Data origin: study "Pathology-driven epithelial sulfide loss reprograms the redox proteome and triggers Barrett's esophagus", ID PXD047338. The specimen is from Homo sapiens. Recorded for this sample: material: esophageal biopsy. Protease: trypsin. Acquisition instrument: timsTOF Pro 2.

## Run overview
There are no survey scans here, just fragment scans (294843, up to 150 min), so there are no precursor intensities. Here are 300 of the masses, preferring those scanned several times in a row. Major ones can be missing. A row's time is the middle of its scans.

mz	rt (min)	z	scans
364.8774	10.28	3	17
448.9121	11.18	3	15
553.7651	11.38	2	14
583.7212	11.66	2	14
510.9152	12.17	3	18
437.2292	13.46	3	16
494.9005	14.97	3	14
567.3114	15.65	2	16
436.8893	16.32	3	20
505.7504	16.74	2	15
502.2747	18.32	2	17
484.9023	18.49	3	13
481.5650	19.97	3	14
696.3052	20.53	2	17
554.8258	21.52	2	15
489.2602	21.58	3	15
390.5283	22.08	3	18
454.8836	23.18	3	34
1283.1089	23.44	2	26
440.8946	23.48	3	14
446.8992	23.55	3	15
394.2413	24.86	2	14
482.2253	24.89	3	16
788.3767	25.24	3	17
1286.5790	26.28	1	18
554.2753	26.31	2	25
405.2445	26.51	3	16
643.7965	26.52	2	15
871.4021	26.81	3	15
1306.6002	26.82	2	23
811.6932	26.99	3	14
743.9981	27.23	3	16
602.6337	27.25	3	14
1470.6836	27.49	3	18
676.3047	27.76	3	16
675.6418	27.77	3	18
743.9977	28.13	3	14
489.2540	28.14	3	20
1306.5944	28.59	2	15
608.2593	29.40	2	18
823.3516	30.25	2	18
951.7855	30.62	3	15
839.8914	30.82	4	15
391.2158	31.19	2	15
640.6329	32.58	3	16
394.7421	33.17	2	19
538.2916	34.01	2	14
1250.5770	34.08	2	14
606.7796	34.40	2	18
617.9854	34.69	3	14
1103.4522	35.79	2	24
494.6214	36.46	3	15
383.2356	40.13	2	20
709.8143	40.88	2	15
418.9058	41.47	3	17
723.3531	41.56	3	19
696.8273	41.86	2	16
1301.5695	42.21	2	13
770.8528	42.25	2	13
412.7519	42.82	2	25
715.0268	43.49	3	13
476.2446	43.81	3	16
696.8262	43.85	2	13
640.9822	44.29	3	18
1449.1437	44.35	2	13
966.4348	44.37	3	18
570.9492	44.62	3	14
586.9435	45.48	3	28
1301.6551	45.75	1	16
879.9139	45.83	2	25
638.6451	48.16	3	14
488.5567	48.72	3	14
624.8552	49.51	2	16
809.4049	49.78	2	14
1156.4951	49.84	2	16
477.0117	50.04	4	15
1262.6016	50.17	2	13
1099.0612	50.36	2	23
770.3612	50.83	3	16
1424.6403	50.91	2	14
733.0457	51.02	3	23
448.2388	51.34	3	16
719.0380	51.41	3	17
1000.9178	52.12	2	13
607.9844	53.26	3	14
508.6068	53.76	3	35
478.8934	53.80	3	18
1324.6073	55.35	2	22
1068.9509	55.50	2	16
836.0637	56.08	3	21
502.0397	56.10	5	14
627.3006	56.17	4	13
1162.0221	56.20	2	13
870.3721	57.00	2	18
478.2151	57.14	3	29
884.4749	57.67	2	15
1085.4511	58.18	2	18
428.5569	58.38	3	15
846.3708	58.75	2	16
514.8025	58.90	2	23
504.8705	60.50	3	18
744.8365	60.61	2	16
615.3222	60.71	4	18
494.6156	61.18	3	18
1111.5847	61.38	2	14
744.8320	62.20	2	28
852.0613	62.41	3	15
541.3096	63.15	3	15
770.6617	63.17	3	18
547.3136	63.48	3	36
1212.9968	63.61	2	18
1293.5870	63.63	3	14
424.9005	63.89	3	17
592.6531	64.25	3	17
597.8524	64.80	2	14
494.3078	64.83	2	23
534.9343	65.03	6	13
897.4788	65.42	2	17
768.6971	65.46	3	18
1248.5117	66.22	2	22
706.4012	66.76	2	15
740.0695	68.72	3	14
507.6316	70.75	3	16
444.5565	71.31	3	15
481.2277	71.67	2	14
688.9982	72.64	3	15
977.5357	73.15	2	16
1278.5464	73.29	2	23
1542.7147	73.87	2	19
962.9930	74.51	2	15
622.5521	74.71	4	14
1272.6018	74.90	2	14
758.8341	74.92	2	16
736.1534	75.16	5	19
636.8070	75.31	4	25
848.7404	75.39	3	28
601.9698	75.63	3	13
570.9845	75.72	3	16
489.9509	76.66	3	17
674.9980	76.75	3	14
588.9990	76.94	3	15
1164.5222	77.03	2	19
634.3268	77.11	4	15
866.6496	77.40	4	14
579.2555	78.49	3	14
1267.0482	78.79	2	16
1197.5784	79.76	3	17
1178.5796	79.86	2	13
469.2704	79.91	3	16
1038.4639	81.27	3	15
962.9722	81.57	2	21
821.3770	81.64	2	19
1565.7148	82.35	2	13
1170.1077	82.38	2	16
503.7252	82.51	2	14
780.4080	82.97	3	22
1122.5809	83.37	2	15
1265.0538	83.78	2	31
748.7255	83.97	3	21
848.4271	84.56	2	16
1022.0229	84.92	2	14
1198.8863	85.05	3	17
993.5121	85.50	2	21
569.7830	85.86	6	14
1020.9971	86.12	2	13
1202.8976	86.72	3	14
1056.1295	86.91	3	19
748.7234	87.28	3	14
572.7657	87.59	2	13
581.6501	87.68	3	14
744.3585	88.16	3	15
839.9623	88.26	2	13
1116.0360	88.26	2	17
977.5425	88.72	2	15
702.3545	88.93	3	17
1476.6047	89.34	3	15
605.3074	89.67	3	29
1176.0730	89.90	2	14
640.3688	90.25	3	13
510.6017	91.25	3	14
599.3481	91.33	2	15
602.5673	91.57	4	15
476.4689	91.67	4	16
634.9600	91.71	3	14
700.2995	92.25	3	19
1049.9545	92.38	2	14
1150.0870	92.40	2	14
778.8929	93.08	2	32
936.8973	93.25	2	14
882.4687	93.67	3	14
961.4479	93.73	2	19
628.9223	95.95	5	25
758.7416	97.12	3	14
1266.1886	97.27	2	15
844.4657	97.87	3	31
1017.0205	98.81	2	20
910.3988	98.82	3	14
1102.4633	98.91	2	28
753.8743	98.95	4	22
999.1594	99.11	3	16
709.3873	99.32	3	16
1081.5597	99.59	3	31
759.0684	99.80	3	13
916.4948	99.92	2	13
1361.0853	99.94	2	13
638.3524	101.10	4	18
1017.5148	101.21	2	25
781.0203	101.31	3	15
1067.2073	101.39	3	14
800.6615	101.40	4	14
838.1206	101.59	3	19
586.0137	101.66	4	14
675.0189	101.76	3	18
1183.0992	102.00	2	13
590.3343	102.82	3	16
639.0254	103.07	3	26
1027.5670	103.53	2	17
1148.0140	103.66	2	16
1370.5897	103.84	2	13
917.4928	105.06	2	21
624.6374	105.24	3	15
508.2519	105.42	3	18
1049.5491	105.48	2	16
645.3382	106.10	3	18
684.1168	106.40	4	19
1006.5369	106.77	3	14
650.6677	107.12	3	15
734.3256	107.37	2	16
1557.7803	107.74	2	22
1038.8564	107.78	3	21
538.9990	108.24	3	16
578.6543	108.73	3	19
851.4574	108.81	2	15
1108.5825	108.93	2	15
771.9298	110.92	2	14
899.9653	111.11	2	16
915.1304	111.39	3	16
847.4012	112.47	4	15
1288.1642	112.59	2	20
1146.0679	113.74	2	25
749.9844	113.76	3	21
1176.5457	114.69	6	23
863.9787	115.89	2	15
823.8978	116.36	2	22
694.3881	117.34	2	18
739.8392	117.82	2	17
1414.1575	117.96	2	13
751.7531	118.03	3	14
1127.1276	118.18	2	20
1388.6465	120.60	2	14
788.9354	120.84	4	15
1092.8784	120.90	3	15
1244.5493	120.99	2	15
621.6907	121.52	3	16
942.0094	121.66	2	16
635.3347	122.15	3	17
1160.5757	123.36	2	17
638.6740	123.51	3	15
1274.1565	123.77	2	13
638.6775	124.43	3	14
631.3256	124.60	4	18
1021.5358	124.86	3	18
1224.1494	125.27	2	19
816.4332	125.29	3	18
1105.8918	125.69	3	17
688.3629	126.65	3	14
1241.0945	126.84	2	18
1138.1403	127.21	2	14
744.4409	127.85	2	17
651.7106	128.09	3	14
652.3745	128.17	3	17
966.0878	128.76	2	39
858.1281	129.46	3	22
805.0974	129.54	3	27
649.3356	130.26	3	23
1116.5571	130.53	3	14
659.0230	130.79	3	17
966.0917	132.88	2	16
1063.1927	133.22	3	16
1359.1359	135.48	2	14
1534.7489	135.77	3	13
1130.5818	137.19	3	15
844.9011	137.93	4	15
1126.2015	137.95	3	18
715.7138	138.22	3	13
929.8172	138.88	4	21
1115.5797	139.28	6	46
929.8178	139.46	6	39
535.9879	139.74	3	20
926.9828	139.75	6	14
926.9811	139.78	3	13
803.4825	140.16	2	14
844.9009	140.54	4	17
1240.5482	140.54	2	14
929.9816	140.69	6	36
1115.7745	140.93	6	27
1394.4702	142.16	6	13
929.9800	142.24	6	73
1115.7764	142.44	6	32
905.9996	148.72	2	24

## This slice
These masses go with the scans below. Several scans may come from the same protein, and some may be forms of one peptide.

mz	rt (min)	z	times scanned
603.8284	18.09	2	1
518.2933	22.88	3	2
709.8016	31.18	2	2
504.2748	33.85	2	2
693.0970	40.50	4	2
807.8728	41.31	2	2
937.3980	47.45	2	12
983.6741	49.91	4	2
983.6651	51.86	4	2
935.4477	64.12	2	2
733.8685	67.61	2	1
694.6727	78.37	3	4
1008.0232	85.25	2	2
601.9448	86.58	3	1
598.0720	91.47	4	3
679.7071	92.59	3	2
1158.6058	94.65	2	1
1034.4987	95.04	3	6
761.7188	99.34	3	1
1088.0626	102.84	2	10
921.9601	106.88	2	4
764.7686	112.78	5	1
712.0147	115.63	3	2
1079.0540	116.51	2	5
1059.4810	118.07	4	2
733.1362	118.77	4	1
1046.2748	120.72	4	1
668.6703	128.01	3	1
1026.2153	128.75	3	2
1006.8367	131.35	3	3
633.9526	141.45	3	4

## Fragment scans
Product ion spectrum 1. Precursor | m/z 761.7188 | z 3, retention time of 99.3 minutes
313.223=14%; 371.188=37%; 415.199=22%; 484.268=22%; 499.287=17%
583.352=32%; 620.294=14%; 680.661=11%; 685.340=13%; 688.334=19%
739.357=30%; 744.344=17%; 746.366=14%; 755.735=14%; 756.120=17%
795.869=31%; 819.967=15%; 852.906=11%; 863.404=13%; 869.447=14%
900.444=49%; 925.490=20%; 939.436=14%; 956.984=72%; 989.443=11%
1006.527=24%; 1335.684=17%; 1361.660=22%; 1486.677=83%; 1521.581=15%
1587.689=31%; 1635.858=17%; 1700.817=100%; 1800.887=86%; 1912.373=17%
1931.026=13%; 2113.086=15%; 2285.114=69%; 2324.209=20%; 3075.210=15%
Assignments: 620.294: y11 2+ | 1486.677: y13 | 1700.817: y15 | 900.444: y16 2+ | 956.984: y17 2+ | 1006.527: y18 2+ | 371.188: b4 | 484.268: b5 | 583.352: b6
Assignment: GDVVIVLTGW[Trp->Kynurenin]RPGSGFTNTM[Oxidation]R (outside chance, 20%); GDVVIVLTGW[Trp->Kynurenin]RP[Oxidation]GSGFTNTMR (outside chance, 20%); other (uncertain, 60%)
These differ only in where the modification sits.
Protein: Pyruvate kinase PKM (PKM, P14618), if the peptide is right

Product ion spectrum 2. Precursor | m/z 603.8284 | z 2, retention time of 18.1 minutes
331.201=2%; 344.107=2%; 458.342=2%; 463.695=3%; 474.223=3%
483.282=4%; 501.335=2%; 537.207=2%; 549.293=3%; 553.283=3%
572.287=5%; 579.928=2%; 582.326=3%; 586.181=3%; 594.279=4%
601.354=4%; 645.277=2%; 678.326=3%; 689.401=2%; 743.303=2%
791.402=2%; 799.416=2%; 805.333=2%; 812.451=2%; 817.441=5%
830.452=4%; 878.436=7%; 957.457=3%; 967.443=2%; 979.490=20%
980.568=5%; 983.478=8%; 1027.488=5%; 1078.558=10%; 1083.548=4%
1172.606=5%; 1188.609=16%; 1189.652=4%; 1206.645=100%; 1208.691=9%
Assignments: 549.293: y5 | 678.326: y6 | 791.402: y7 | 878.436: y8 | 979.490: y9 | 1078.558: y10 | 830.452: b8 | 812.451: b8-H2O | 1206.645: precursor
Assignment: KVTSLETATEK (secure, 99%)
Protein: Protein Daple (CCDC88C, Q9P219)

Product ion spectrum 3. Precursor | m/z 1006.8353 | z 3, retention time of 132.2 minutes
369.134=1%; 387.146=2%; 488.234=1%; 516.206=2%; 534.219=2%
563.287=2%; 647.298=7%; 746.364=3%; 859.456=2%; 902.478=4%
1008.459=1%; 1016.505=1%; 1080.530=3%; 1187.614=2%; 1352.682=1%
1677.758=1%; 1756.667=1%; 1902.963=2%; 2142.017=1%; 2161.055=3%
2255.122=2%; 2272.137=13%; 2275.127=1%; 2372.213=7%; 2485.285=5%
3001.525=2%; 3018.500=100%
Assignments: 563.287: y5 | 902.478: y8 | 1902.963: y17 | 1016.505: y18 2+ | 1080.530: y19 2+ | 2372.213: y21 | 2485.285: y22 | 387.146: b4 | 534.219: b5 | 647.298: b6 | 746.364: b7 | 859.456: b8 | 2142.017: y19-H2O | 2255.122: y20-H2O | 369.134: b4-H2O | 516.206: b5-H2O | 3018.500: precursor
Assignment: [Gln->pyro-Glu]-QSTSFLVLQEILESEEKGDPNKPSGFR (probable, 90%)
Protein: PDZ and LIM domain protein 1 (PDLIM1, O00151)

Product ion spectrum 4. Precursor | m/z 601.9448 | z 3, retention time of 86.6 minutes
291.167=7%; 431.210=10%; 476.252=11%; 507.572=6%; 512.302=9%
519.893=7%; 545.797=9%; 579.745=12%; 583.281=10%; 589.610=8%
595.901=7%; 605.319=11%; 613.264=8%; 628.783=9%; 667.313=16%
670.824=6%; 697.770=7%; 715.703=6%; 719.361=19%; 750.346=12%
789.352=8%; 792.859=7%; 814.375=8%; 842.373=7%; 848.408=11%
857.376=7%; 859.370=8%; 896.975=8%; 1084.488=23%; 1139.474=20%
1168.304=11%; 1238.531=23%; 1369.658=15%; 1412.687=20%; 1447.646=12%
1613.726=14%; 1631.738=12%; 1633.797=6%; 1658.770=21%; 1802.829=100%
Assignments: 291.167: y3 | 605.319: y7 | 719.361: y8 | 848.408: y9 | 857.376: b8 | 1658.770: y16-NH3 | 1238.531: b12-H2O
Assignment: GADFLVTEVENGGSLGSK with an aluminium ion in place of three protons (+23.958 Da) (unlocalised) (uncertain, 40%); other (uncertain, 60%)
Protein: Pyruvate kinase PKM (PKM, P14618), if the peptide is right

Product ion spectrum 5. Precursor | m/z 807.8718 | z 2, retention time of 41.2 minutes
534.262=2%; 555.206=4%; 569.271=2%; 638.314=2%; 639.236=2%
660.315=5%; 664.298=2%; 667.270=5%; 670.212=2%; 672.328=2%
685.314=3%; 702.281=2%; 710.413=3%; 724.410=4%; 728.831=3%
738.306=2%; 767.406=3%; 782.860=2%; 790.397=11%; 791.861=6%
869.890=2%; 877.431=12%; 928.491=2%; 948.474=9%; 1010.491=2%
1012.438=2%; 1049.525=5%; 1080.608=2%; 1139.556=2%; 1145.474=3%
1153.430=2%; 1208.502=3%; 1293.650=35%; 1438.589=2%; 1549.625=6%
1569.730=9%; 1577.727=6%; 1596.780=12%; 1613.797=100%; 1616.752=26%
Assignments: 790.397: y8 | 877.431: y9 | 948.474: y10 | 1049.525: y11 | 1293.650: y13 | 728.831: y14 2+ | 667.270: b6 | 738.306: b7 | 638.314: y13-H2O 2+
Assignment: SAM[Dioxidation]PFTASPASSTTAR (uncertain, 40%); other (uncertain, 60%)
Protein: PDZ and LIM domain protein 1 (PDLIM1, O00151), if the peptide is right

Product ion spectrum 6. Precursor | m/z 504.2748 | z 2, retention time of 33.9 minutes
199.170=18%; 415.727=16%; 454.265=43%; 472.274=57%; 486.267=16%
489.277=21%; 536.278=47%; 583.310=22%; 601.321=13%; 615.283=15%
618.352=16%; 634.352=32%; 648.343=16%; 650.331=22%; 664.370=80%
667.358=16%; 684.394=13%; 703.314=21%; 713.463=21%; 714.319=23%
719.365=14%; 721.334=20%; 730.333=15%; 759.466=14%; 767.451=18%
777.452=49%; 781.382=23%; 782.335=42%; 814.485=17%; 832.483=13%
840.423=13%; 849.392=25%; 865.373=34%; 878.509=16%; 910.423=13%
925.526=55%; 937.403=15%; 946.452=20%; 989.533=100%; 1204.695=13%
Assignments: 536.278: y4 | 664.370: y5 | 777.452: y6 | 878.509: y7 | 472.274: b4 | 601.321: b5 | 454.265: b4-H2O | 583.310: b5-H2O | 730.333: b6-H2O
Assignment: ETLKEM[Oxidation]IK (secure, 99%)
Protein: Pyruvate kinase PKM (PKM, P14618)

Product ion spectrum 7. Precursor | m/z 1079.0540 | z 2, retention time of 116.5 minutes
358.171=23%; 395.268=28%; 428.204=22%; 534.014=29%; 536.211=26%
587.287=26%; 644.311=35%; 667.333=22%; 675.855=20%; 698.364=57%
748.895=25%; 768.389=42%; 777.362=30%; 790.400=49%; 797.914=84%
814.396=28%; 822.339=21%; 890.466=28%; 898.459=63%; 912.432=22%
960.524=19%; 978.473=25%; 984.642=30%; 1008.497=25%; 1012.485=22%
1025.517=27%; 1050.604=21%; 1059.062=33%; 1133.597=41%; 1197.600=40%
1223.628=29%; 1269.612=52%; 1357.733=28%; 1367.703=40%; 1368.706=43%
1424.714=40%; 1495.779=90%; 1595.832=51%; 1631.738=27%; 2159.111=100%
Assignments: none
Assignment: unknown

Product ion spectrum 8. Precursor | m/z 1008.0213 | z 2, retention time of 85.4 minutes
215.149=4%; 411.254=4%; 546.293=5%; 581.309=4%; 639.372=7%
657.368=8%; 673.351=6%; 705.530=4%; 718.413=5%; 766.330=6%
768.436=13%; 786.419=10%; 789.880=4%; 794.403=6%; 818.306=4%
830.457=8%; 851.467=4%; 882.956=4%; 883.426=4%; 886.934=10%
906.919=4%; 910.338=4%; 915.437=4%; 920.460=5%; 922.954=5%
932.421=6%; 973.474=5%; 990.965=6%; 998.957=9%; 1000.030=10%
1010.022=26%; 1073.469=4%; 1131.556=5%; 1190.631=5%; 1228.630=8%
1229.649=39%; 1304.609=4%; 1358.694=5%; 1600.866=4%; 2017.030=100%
Assignments: 1229.649: y11 | 1358.694: y12 | 786.419: b7 | 411.254: b4-H2O | 639.372: b6-H2O
Assignment: TITLEVEPSDTIENVKAK[Formyl] (outside chance, 35%); other (favoured, 65%)
Protein: Ubiquitin-ribosomal protein eL40 fusion protein (UBA52, P62987) (or a close relative), if the peptide is right

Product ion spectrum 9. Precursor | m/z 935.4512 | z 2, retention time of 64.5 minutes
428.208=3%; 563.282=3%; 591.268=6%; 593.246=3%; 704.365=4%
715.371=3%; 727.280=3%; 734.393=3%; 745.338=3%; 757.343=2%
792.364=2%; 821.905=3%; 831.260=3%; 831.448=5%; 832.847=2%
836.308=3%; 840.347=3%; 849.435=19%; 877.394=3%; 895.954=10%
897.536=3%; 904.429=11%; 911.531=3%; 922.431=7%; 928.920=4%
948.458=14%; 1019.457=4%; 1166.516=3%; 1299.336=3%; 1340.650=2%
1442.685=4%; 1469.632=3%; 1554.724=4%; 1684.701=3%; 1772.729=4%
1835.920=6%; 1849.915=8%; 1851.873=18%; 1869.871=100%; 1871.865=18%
Assignments: 792.364: y8 | 948.458: y10 | 1166.516: y11 | 1442.685: y13 | 757.343: y14 2+ | 428.208: b5 | 591.268: b6 | 704.365: b7 | 922.431: b8 | 904.429: b8-H2O | 1869.871: precursor
Assignment: TPSAAYLW[Dioxidation]VGTGASEAEK (uncertain, 40%); other (uncertain, 60%)
Protein: Gelsolin (GSN, P06396), if the peptide is right

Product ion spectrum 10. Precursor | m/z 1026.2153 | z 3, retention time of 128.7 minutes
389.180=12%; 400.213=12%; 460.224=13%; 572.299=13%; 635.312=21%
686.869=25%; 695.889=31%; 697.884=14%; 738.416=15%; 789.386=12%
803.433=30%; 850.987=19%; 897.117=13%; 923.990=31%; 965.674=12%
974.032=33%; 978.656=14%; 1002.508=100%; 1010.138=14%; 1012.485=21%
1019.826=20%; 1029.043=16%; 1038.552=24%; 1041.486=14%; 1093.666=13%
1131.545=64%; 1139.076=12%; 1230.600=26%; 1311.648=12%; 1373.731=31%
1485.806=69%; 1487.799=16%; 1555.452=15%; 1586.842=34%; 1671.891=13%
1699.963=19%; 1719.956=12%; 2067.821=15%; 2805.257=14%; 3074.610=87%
Assignments: 1002.508: y9 | 1131.545: y10 | 1230.600: y11 | 695.889: b12 2+ | 1029.043: y19-NH3 2+ | 1373.731: b12-NH3 | 1699.963: b15-H2O | 850.987: b15-NH3 2+
Assignment: [Acetyl]-MQIFVKTLTGKTITLEVEPSDTIENVK (uncertain, 60%); other (uncertain, 40%)
Protein: Ubiquitin-ribosomal protein eL40 fusion protein (UBA52, P62987) (or a close relative), if the peptide is right

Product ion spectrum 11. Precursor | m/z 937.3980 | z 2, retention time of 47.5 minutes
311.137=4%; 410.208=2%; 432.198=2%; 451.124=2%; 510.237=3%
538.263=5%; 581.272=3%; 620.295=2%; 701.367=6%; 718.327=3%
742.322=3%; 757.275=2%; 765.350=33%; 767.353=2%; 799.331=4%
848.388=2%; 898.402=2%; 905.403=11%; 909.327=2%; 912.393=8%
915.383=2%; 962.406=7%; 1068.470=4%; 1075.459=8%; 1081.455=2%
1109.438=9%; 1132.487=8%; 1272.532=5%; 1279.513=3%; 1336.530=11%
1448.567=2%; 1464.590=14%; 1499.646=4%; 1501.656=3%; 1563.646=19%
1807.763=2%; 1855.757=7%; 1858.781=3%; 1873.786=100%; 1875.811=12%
Assignments: 912.393: y8 | 1075.459: y9 | 1132.487: y10 | 1279.513: y11 | 1336.530: y12 | 1464.590: y13 | 1563.646: y14 | 311.137: b2 | 410.208: b3 | 538.263: b4 | 742.322: b6 | 799.331: b7 | 962.406: b8 | 1272.532: y12-CH4SO | 898.402: b8-CH4SO | 905.403: precursor-CH4SO 2+ | 1873.786: precursor
Assignment: YFVQGM[Oxidation]GYM[Dioxidation]PSASMTR (uncertain, 40%); other (uncertain, 60%)
Protein: Protein NDRG1 (NDRG1, Q92597), if the peptide is right

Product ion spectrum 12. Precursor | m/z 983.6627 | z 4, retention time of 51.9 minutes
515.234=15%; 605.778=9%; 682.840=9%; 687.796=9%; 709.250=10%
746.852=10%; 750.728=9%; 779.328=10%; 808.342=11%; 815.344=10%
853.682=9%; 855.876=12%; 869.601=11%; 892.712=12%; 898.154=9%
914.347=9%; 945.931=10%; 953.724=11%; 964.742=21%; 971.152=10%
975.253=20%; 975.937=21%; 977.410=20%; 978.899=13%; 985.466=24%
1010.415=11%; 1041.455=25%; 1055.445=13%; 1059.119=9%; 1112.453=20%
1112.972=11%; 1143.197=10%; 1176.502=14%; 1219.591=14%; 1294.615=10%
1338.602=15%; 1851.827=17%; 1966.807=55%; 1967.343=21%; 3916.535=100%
Assignments: 682.840: y13 2+ | 746.852: y15 2+ | 1041.455: b10 | 1338.602: b13 | 977.410: b18 2+
Assignment: TAM[Oxidation]STPHVAEPAENEQDEQDENGAEASADLRADAM[Oxidation]AK (outside chance, 35%); other (favoured, 65%)
Protein: Moesin (MSN, P26038), if the peptide is right

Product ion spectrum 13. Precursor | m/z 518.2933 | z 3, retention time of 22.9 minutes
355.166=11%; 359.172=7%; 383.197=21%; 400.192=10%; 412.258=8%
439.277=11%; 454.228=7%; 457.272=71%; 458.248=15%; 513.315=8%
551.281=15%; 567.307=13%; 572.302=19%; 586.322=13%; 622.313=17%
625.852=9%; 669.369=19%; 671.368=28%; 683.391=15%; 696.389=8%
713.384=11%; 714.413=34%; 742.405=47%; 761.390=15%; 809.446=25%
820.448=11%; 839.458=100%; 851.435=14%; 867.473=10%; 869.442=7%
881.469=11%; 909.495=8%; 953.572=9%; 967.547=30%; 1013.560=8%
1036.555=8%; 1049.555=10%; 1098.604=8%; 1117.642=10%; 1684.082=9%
Assignments: 457.272: y5 | 572.302: y6 | 671.368: y7 | 742.405: y8 | 839.458: y9 | 967.547: y10 | 625.852: y13 2+ | 669.369: y14 2+ | 586.322: b6 | 714.413: b7 | 383.197: b4-NH3 | 696.389: b7-H2O | 551.281: int. PAVDPA
Assignment: KSSPSVKPAVDPAAAK (secure, 99%)
Protein: Anamorsin (CIAPIN1, Q6FI81)

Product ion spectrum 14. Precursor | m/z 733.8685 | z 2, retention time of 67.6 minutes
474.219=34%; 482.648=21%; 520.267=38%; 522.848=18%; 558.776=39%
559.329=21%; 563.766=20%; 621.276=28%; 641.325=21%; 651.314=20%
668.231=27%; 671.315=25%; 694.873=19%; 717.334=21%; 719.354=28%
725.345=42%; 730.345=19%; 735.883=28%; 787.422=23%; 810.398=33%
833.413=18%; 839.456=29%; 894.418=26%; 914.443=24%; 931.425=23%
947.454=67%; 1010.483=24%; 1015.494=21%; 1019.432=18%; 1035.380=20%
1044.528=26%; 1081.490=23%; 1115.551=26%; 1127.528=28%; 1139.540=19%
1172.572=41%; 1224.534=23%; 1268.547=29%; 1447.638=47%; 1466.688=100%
Assignments: 520.267: y5 | 833.413: b7 | 947.454: b8 | 1044.528: b9 | 1115.551: b10 | 1172.572: b11 | 725.345: precursor-NH3 2+
Assignment: VITNQYNNPAGLY (favoured, 75%); other (outside chance, 25%)
Protein: PDZ and LIM domain protein 1 (PDLIM1, O00151), if the peptide is right

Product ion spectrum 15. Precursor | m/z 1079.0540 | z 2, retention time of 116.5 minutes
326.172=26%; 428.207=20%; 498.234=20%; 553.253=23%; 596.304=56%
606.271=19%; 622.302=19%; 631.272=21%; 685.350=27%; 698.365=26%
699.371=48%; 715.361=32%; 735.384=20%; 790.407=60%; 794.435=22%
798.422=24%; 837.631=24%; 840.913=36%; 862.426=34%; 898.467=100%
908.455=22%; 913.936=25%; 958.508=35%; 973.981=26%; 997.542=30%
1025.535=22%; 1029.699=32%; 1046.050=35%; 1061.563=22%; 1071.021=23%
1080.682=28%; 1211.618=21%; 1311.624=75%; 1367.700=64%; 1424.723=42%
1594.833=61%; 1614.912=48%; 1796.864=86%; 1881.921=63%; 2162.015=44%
Assignments: none
Assignment: no reliable match

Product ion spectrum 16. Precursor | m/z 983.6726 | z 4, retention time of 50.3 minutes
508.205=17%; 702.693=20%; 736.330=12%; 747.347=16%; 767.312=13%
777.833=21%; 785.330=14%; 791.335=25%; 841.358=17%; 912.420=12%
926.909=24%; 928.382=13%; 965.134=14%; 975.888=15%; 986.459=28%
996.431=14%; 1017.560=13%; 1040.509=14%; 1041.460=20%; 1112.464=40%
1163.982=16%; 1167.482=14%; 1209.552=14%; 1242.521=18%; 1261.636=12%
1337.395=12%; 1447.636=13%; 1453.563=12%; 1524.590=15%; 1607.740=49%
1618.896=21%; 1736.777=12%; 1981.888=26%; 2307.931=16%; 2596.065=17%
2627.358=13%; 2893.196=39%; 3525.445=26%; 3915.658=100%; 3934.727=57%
Assignments: 508.205: b5 | 912.420: b9 | 1041.460: b10 | 1209.552: b12 | 791.335: b15 2+ | 1167.482: y22-NH3 2+ | 2307.931: b21-H2O
Assignment: TAM[Oxidation]STPHVAEPAENEQDEQDENGAEASADLRADAM[Oxidation]AK (uncertain, 60%); other (uncertain, 40%)
Protein: Moesin (MSN, P26038), if the peptide is right

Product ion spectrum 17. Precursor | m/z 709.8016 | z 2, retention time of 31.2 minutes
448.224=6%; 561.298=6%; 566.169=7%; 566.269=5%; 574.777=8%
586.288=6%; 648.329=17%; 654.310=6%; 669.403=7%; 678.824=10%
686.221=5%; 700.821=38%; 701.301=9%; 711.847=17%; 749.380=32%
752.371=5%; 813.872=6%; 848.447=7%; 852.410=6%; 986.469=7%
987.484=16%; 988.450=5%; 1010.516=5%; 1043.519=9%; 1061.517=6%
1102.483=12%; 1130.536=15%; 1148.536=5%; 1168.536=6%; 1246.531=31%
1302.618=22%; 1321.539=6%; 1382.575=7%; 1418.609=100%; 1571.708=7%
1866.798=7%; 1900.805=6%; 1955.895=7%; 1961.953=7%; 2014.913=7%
Assignments: 561.298: y5 | 648.329: y6 | 749.380: y7 | 848.447: y8 | 1102.483: y10 | 1246.531: y12 | 1061.517: y11-H3PO4 | 574.777: y12-H3PO4 2+ | 988.450: b11-H3PO4 | 701.301: precursor-NH3 2+ | 1418.609: precursor
Assignment: TASGSS[Phospho]VTSLDGTR (uncertain, 50%); TASGS[Phospho]SVTSLDGTR (outside chance, 35%)
These differ only in where the modification sits.
Protein: Protein NDRG1 (NDRG1, Q92597)

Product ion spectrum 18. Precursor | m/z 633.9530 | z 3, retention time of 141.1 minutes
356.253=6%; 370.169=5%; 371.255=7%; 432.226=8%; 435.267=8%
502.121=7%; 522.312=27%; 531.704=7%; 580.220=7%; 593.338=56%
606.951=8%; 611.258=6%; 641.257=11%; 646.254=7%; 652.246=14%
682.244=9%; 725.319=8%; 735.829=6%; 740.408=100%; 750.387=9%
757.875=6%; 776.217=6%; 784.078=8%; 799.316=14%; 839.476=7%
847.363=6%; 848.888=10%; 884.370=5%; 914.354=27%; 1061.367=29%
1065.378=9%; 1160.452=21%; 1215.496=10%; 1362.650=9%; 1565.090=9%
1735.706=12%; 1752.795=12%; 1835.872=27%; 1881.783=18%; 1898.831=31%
Assignments: 435.267: y3 | 522.312: y4 | 593.338: y5 | 740.408: y6 | 839.476: y7 | 1752.795: y15 | 799.316: b7 | 914.354: b8 | 1061.367: b9 | 1160.452: b10 | 725.319: y12-H2O 2+ | 682.244: b6-H2O
Assignment: FGVEQDVDM[Oxidation]VFASFIR with an aluminium ion in place of three protons (+23.958 Da) (unlocalised) (probable, 90%)
Protein: Pyruvate kinase PKM (PKM, P14618)

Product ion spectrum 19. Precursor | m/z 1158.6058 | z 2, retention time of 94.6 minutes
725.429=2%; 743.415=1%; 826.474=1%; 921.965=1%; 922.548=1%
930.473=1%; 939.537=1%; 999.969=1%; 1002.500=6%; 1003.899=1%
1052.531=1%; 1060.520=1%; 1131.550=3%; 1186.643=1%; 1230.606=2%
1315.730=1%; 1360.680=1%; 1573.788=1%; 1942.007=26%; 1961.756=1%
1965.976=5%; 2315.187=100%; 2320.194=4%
Assignments: 1002.500: y9 | 1131.550: y10 | 1230.606: y11 | 1573.788: y14 | 743.415: b7 | 725.429: b7-H2O | 826.474: b8-H2O | 939.537: b9-H2O
Assignment: TLTGK[Formyl]TITLEVEPSDTIENVK (outside chance, 30%); [Formyl]-TLTGKTITLEVEPSDTIENVK (outside chance, 5%); other (favoured, 65%)
These differ only in where the modification sits.
Protein: Ubiquitin-ribosomal protein eL40 fusion protein (UBA52, P62987) (or a close relative), if the peptide is right

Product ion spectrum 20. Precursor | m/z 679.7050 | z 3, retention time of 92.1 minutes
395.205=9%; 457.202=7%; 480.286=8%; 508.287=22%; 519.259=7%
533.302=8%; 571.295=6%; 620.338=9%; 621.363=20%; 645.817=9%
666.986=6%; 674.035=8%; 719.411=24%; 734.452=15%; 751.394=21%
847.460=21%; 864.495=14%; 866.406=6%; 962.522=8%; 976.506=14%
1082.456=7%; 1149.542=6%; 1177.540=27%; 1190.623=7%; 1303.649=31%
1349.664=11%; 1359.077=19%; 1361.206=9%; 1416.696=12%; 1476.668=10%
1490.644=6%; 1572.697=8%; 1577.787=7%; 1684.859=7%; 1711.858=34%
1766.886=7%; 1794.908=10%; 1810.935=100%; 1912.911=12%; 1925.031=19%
Assignments: 533.302: y4 | 620.338: y5 | 719.411: y6 | 847.460: y7 | 976.506: y8 | 1303.649: y11 | 1711.858: y15 | 571.295: y15 3+ | 1810.935: y16 | 962.522: y17 2+ | 621.363: b6 | 734.452: b7 | 1190.623: b11 | 674.035: precursor-NH3 3+ | 395.205: int. VTGH
Assignment: LLVTGHIPTEEQVSWLSK (secure, 99%)
Protein: Citrate synthase, mitochondrial (CS, O75390)

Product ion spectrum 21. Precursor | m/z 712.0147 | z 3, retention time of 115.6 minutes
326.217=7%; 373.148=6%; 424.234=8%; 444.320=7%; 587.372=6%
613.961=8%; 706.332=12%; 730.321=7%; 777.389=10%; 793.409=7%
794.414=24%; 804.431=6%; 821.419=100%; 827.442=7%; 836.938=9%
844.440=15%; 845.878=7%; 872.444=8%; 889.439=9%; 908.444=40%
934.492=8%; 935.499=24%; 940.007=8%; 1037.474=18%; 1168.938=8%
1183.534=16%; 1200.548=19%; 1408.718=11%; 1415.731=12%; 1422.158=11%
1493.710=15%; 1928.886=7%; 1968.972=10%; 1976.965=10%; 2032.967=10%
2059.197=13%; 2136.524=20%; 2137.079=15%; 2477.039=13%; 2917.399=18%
Assignments: 444.320: y4 | 793.409: y7 | 908.444: y8 | 1037.474: y9 | 1200.548: y10 | 2032.967: y16 | 821.419: b6 | 934.492: b7 | 845.878: b13 2+ | 844.440: y8-CH4SO | 1183.534: y10-NH3 | 1408.718: y12-H2O | 706.332: precursor-NH3 3+
Assignment: TKYWELIYEDSM[Oxidation]DLIAK (probable, 90%)
Protein: Citrate synthase, mitochondrial (CS, O75390)

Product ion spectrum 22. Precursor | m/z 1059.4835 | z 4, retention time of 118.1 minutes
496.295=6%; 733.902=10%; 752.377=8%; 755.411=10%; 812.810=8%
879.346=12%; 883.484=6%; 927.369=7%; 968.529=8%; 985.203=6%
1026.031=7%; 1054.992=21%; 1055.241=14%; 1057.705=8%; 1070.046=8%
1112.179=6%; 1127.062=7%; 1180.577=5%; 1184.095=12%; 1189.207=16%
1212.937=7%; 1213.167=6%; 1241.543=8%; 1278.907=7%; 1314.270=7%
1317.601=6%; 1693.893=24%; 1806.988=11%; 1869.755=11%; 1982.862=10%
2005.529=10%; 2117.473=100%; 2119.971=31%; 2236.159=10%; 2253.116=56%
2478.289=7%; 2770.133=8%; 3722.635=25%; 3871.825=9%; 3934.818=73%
Assignments: 755.411: y7 | 883.484: y8 | 1693.893: y15 | 1806.988: y16 | 968.529: y17 2+ | 1026.031: y18 2+ | 2253.116: y20 | 1127.062: y20 2+ | 1112.179: y29 3+ | 1278.907: y34 3+ | 1869.755: b16 | 1982.862: b17 | 2770.133: b24 | 496.295: b4-H2O | 1054.992: precursor-H2O 4+ | 1055.241: precursor-NH3 4+
Assignment: LWTLSANDM[Oxidation]EDDSM[Oxidation]DLIDSDELLDPEDLKKPDPASLR (probable, 90%)
Protein: Anamorsin (CIAPIN1, Q6FI81)

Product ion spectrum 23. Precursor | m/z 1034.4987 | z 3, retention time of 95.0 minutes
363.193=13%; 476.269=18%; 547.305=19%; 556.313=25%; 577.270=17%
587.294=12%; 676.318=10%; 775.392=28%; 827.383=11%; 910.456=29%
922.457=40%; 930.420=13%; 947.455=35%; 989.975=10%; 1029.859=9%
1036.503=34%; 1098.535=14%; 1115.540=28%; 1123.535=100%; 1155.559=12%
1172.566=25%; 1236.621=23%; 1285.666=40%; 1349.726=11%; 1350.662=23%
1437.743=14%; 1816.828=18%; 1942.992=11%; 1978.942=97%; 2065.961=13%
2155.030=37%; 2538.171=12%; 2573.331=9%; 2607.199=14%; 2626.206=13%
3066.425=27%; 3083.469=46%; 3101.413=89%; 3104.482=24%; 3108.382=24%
Assignments: 476.269: y4 | 547.305: y5 | 775.392: y7 | 922.457: y8 | 1036.503: y9 | 1123.535: y10 | 1236.621: y11 | 1350.662: y12 | 827.383: y15 2+ | 1816.828: y16 | 2155.030: y20 | 556.313: b5 | 947.455: b8 | 1115.540: b10 | 1172.566: b11 | 1285.666: b12 | 1978.942: b18 | 2065.961: b19 | 2626.206: b24 | 930.420: b8-NH3 | 2538.171: b23-NH3
Assignment: VITNQYNNPAGLYSSENISNFNNALESK (secure, 99%)
Protein: PDZ and LIM domain protein 1 (PDLIM1, O00151)

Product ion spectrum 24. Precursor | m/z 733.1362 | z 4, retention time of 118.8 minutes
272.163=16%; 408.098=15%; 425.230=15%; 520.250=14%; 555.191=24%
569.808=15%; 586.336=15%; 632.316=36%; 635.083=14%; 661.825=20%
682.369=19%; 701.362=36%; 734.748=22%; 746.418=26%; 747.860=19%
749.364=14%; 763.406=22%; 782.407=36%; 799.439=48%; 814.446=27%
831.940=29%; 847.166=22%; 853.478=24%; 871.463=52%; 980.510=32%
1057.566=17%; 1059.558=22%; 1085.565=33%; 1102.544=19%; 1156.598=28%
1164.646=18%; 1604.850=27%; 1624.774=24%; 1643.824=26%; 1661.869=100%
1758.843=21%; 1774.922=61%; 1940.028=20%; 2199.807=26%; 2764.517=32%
Assignments: 632.316: y10 2+ | 980.510: y17 2+ | 701.362: b6 | 814.446: b7 | 871.463: b8 | 1085.565: b10 | 1156.598: b11 | 1643.824: y14-NH3 | 1057.566: a10
Assignment: KGSELWLGVDALGLNIYEQNDRLTPK (probable, 90%)
Protein: Moesin (MSN, P26038)

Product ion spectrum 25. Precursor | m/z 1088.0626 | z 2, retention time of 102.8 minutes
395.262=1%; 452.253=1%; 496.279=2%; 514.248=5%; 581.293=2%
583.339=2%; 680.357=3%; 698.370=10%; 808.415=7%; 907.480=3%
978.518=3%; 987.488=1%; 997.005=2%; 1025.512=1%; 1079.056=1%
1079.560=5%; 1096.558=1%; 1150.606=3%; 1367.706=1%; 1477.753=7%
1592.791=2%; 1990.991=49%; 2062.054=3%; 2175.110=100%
Assignments: 452.253: y4 | 581.293: y5 | 680.357: y6 | 808.415: y8 | 907.480: y9 | 978.518: y10 | 1079.560: y11 | 1150.606: y12 | 1477.753: y15 | 1592.791: y16 | 1990.991: y20 | 2062.054: y21 | 395.262: b4 | 583.339: b6 | 698.370: b7 | 1025.512: b10 | 1096.558: b11 | 1367.706: b14 | 987.488: y20-NH3 2+ | 1079.056: precursor-H2O 2+ | 2175.110: precursor | 514.248: int. PITSD
Assignment: LAPITSDPTEATAVGAVEASFK (secure, 99%)
Protein: Pyruvate kinase PKM (PKM, P14618)

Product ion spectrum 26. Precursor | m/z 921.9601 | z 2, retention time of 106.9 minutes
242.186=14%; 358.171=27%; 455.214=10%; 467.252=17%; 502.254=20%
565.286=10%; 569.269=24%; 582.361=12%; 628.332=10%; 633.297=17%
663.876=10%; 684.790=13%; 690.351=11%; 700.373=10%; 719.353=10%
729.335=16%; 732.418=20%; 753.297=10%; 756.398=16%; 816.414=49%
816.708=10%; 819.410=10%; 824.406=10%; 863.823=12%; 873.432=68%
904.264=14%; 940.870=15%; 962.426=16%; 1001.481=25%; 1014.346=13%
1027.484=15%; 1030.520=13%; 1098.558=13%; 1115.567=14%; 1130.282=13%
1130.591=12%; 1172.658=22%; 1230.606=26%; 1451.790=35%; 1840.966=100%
Assignments: 565.286: y4 | 719.353: y6 | 816.414: y7 | 873.432: y8 | 1001.481: y9 | 729.335: b6 | 1027.484: b9 | 824.406: b7-H2O | 358.171: int. TQQ
Assignment: [Acetyl]-TTQQIDLQGPGPWGFR (probable, 90%)
Protein: PDZ and LIM domain protein 1 (PDLIM1, O00151)

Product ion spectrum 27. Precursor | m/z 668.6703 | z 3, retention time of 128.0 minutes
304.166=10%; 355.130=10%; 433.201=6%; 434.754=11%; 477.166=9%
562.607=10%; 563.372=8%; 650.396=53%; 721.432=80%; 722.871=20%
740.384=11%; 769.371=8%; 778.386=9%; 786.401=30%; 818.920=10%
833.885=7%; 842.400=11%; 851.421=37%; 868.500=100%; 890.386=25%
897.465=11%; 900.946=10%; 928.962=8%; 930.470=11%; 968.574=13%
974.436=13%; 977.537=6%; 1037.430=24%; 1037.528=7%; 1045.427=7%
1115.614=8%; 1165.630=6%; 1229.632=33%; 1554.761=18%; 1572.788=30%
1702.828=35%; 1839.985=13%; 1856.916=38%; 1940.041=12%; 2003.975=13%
Assignments: 563.372: y4 | 650.396: y5 | 721.432: y6 | 868.500: y7 | 434.754: y7 2+ | 1229.632: y10 | 786.401: y13 2+ | 1856.916: y16 | 928.962: y16 2+ | 304.166: b3 | 433.201: b4 | 890.386: b8 | 1037.430: b9 | 1165.630: y10-CH4SO | 1554.761: y13-NH3 | 842.400: y14-NH3 2+ | 2003.975: precursor | 477.166: int. DVDM[Oxidation]
Assignment: FGVEQDVDM[Oxidation]VFASFIRK (secure, 99%)
Protein: Pyruvate kinase PKM (PKM, P14618)

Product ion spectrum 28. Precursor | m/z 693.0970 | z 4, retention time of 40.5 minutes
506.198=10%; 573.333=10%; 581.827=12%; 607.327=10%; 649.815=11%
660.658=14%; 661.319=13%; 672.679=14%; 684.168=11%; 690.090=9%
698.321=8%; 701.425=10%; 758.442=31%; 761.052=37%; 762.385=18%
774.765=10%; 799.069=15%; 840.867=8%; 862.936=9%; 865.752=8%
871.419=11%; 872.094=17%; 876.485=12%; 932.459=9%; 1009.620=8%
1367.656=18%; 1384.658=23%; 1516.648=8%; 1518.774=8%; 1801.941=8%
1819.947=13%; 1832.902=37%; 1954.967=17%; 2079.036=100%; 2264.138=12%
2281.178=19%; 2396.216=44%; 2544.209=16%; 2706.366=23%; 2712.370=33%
Assignments: 573.333: y5 | 701.425: y6 | 758.442: y7 | 2281.178: y21 | 761.052: y21 3+ | 799.069: y22 3+ | 2712.370: y25 | 865.752: b25 3+ | 2264.138: y21-NH3
Assignment: GVAM[Oxidation]NP[Oxidation]VEHPFGGGNHQHIGKPSTIR (outside chance, 5%); GVAM[Oxidation]NPVEHP[Oxidation]FGGGNHQHIGKPSTIR (outside chance, 5%); GVAM[Oxidation]NPVEHPFGGGNH[Oxidation]QHIGKPSTIR (outside chance, 5%); GVAM[Oxidation]NPVEHPFGGGNHQH[Oxidation]IGKPSTIR (outside chance, 5%); other (favoured, 80%)
These differ only in where the modification sits.
Protein: Large ribosomal subunit protein uL2 (RPL8, P62917), if the peptide is right

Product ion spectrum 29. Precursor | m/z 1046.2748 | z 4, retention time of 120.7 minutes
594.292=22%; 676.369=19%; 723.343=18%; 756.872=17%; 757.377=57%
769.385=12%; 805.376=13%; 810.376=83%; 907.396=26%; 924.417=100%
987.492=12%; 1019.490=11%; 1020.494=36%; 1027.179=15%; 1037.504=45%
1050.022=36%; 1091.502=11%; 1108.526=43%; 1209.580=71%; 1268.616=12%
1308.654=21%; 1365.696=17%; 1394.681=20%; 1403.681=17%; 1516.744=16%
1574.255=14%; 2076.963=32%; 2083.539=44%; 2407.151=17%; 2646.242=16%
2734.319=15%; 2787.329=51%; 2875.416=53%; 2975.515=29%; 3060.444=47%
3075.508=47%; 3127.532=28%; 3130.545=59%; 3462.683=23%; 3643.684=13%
Assignments: none
Assignment: none found

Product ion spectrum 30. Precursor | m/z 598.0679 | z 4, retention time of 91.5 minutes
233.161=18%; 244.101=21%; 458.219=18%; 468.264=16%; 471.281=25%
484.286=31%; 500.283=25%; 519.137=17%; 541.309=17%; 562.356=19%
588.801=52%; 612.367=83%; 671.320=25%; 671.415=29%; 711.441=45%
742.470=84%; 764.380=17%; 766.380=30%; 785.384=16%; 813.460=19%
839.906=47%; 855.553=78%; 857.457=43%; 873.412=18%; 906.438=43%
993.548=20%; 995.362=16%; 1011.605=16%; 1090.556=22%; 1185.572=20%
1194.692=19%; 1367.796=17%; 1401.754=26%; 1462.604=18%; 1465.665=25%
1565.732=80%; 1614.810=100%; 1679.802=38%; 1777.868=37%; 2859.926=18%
Assignments: none
Assignment: no peptide assigned

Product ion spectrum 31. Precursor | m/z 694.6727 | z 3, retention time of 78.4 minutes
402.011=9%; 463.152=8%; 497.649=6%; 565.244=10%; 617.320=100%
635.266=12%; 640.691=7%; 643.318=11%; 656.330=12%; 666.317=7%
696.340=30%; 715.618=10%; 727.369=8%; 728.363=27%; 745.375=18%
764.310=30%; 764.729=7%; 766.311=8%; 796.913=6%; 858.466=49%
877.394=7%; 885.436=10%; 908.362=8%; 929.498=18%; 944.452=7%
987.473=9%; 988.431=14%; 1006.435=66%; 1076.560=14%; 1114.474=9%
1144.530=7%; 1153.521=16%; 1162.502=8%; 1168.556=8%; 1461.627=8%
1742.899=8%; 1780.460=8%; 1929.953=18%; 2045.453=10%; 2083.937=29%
Assignments: 617.320: y6 | 745.375: y7 | 858.466: y8 | 929.498: y9 | 1076.560: y10 | 635.266: b6 | 764.310: b7 | 877.394: b8 | 1006.435: b9 | 727.369: y7-H2O | 728.363: y7-NH3 | 988.431: b9-H2O
Assignment: VTTM[Oxidation]DAELEFAIQPNTTGK (probable, 90%)
Protein: Moesin (MSN, P26038) (or a close relative)

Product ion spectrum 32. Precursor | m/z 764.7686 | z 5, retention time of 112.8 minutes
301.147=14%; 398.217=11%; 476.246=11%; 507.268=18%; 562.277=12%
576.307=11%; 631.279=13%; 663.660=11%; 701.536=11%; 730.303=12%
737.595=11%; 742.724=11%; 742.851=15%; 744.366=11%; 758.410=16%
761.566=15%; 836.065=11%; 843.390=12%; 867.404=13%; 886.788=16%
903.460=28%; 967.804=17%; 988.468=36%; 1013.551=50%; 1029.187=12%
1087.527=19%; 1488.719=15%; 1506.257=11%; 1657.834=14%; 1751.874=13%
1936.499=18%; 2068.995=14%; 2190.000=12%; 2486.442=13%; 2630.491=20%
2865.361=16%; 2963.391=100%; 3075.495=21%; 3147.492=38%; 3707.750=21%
Assignments: 903.460: y7 | 2963.391: y25 | 988.468: y25 3+ | 3147.492: y27 | 744.366: b7 | 1751.874: b16 | 301.147: int. TQA | 398.217: int. HLF
Assignment: ISGWTQALPDM[Oxidation]VVSHLFGKEEM[Oxidation]QSNVEVVHTYR (uncertain, 60%); other (uncertain, 40%)
Protein: Protein NDRG1 (NDRG1, Q92597), if the peptide is right

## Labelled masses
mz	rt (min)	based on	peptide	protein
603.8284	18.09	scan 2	KVTSLETATEK	CCDC88C
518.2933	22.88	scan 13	KSSPSVKPAVDPAAAK	CIAPIN1
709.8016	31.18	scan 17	TASGSS[Phospho]VTSLDGTR (site uncertain)	NDRG1
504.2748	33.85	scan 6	ETLKEM[Oxidation]IK	PKM
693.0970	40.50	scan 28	GVAM[Oxidation]NP[Oxidation]VEHPFGGGNHQHIGKPSTIR (only a guess)	RPL8, if the peptide is right
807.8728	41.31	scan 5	SAM[Dioxidation]PFTASPASSTTAR (only a guess)	PDLIM1, if the peptide is right
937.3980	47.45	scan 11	YFVQGM[Oxidation]GYM[Dioxidation]PSASMTR (only a guess)	NDRG1, if the peptide is right
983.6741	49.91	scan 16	TAM[Oxidation]STPHVAEPAENEQDEQDENGAEASADLRADAM[Oxidation]AK (uncertain)	MSN, if the peptide is right
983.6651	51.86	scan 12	TAM[Oxidation]STPHVAEPAENEQDEQDENGAEASADLRADAM[Oxidation]AK (only a guess)	MSN, if the peptide is right
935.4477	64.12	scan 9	TPSAAYLW[Dioxidation]VGTGASEAEK (only a guess)	GSN, if the peptide is right
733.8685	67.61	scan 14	VITNQYNNPAGLY (uncertain)	PDLIM1, if the peptide is right
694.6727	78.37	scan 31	VTTM[Oxidation]DAELEFAIQPNTTGK	MSN (or a close relative)
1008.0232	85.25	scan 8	TITLEVEPSDTIENVKAK[Formyl] (only a guess)	UBA52 (or a close relative), if the peptide is right
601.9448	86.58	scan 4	GADFLVTEVENGGSLGSK with an aluminium ion in place of three protons (+23.958 Da) (unlocalised) (only a guess)	PKM, if the peptide is right
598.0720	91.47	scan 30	unlabelled	-
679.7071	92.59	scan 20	LLVTGHIPTEEQVSWLSK	CS
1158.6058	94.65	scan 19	TLTGK[Formyl]TITLEVEPSDTIENVK (only a guess)	UBA52 (or a close relative), if the peptide is right
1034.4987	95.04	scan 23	VITNQYNNPAGLYSSENISNFNNALESK	PDLIM1
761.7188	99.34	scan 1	GDVVIVLTGW[Trp->Kynurenin]RPGSGFTNTM[Oxidation]R (only a guess)	PKM, if the peptide is right
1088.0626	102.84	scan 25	LAPITSDPTEATAVGAVEASFK	PKM
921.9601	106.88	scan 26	[Acetyl]-TTQQIDLQGPGPWGFR	PDLIM1
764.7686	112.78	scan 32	ISGWTQALPDM[Oxidation]VVSHLFGKEEM[Oxidation]QSNVEVVHTYR (uncertain)	NDRG1, if the peptide is right
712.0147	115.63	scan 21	TKYWELIYEDSM[Oxidation]DLIAK	CS
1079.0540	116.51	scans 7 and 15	unlabelled	-
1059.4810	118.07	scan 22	LWTLSANDM[Oxidation]EDDSM[Oxidation]DLIDSDELLDPEDLKKPDPASLR	CIAPIN1
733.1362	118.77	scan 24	KGSELWLGVDALGLNIYEQNDRLTPK	MSN
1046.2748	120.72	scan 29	unlabelled	-
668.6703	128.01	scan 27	FGVEQDVDM[Oxidation]VFASFIRK	PKM
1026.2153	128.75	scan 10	[Acetyl]-MQIFVKTLTGKTITLEVEPSDTIENVK (uncertain)	UBA52 (or a close relative), if the peptide is right
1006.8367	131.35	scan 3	[Gln->pyro-Glu]-QSTSFLVLQEILESEEKGDPNKPSGFR	PDLIM1
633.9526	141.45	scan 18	FGVEQDVDM[Oxidation]VFASFIR with an aluminium ion in place of three protons (+23.958 Da); the site is not settled	PKM

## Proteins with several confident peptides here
- Scans 3, 23 and 26: 3 peptides of PDZ and LIM domain protein 1 (PDLIM1, O00151). These scans cover residues 2-17, 139-166 and 212-238 of its 329 residues. Scans 5 and 14 may belong here too.
- Scans 6, 18, 25 and 27: 4 peptides of Pyruvate kinase PKM (PKM, P14618). These scans cover residues 59-66, 231-247 and 401-422 of its 531 residues. Scans 1 and 4 may belong here too.
- Scans 13 and 22: 2 peptides of Anamorsin (CIAPIN1, Q6FI81). These scans cover residues 181-233 of its 312 residues.
- Scans 20 and 21: 2 peptides of Citrate synthase, mitochondrial (CS, O75390). These scans cover residues 122-139 and 192-208 of its 466 residues.
- Scans 24 and 31: 2 peptides of Moesin (MSN, P26038). These scans cover residues 9-27 and 212-237 of its 577 residues. 1 of the peptides could also come from a close relative. Scans 12 and 16 may belong here too.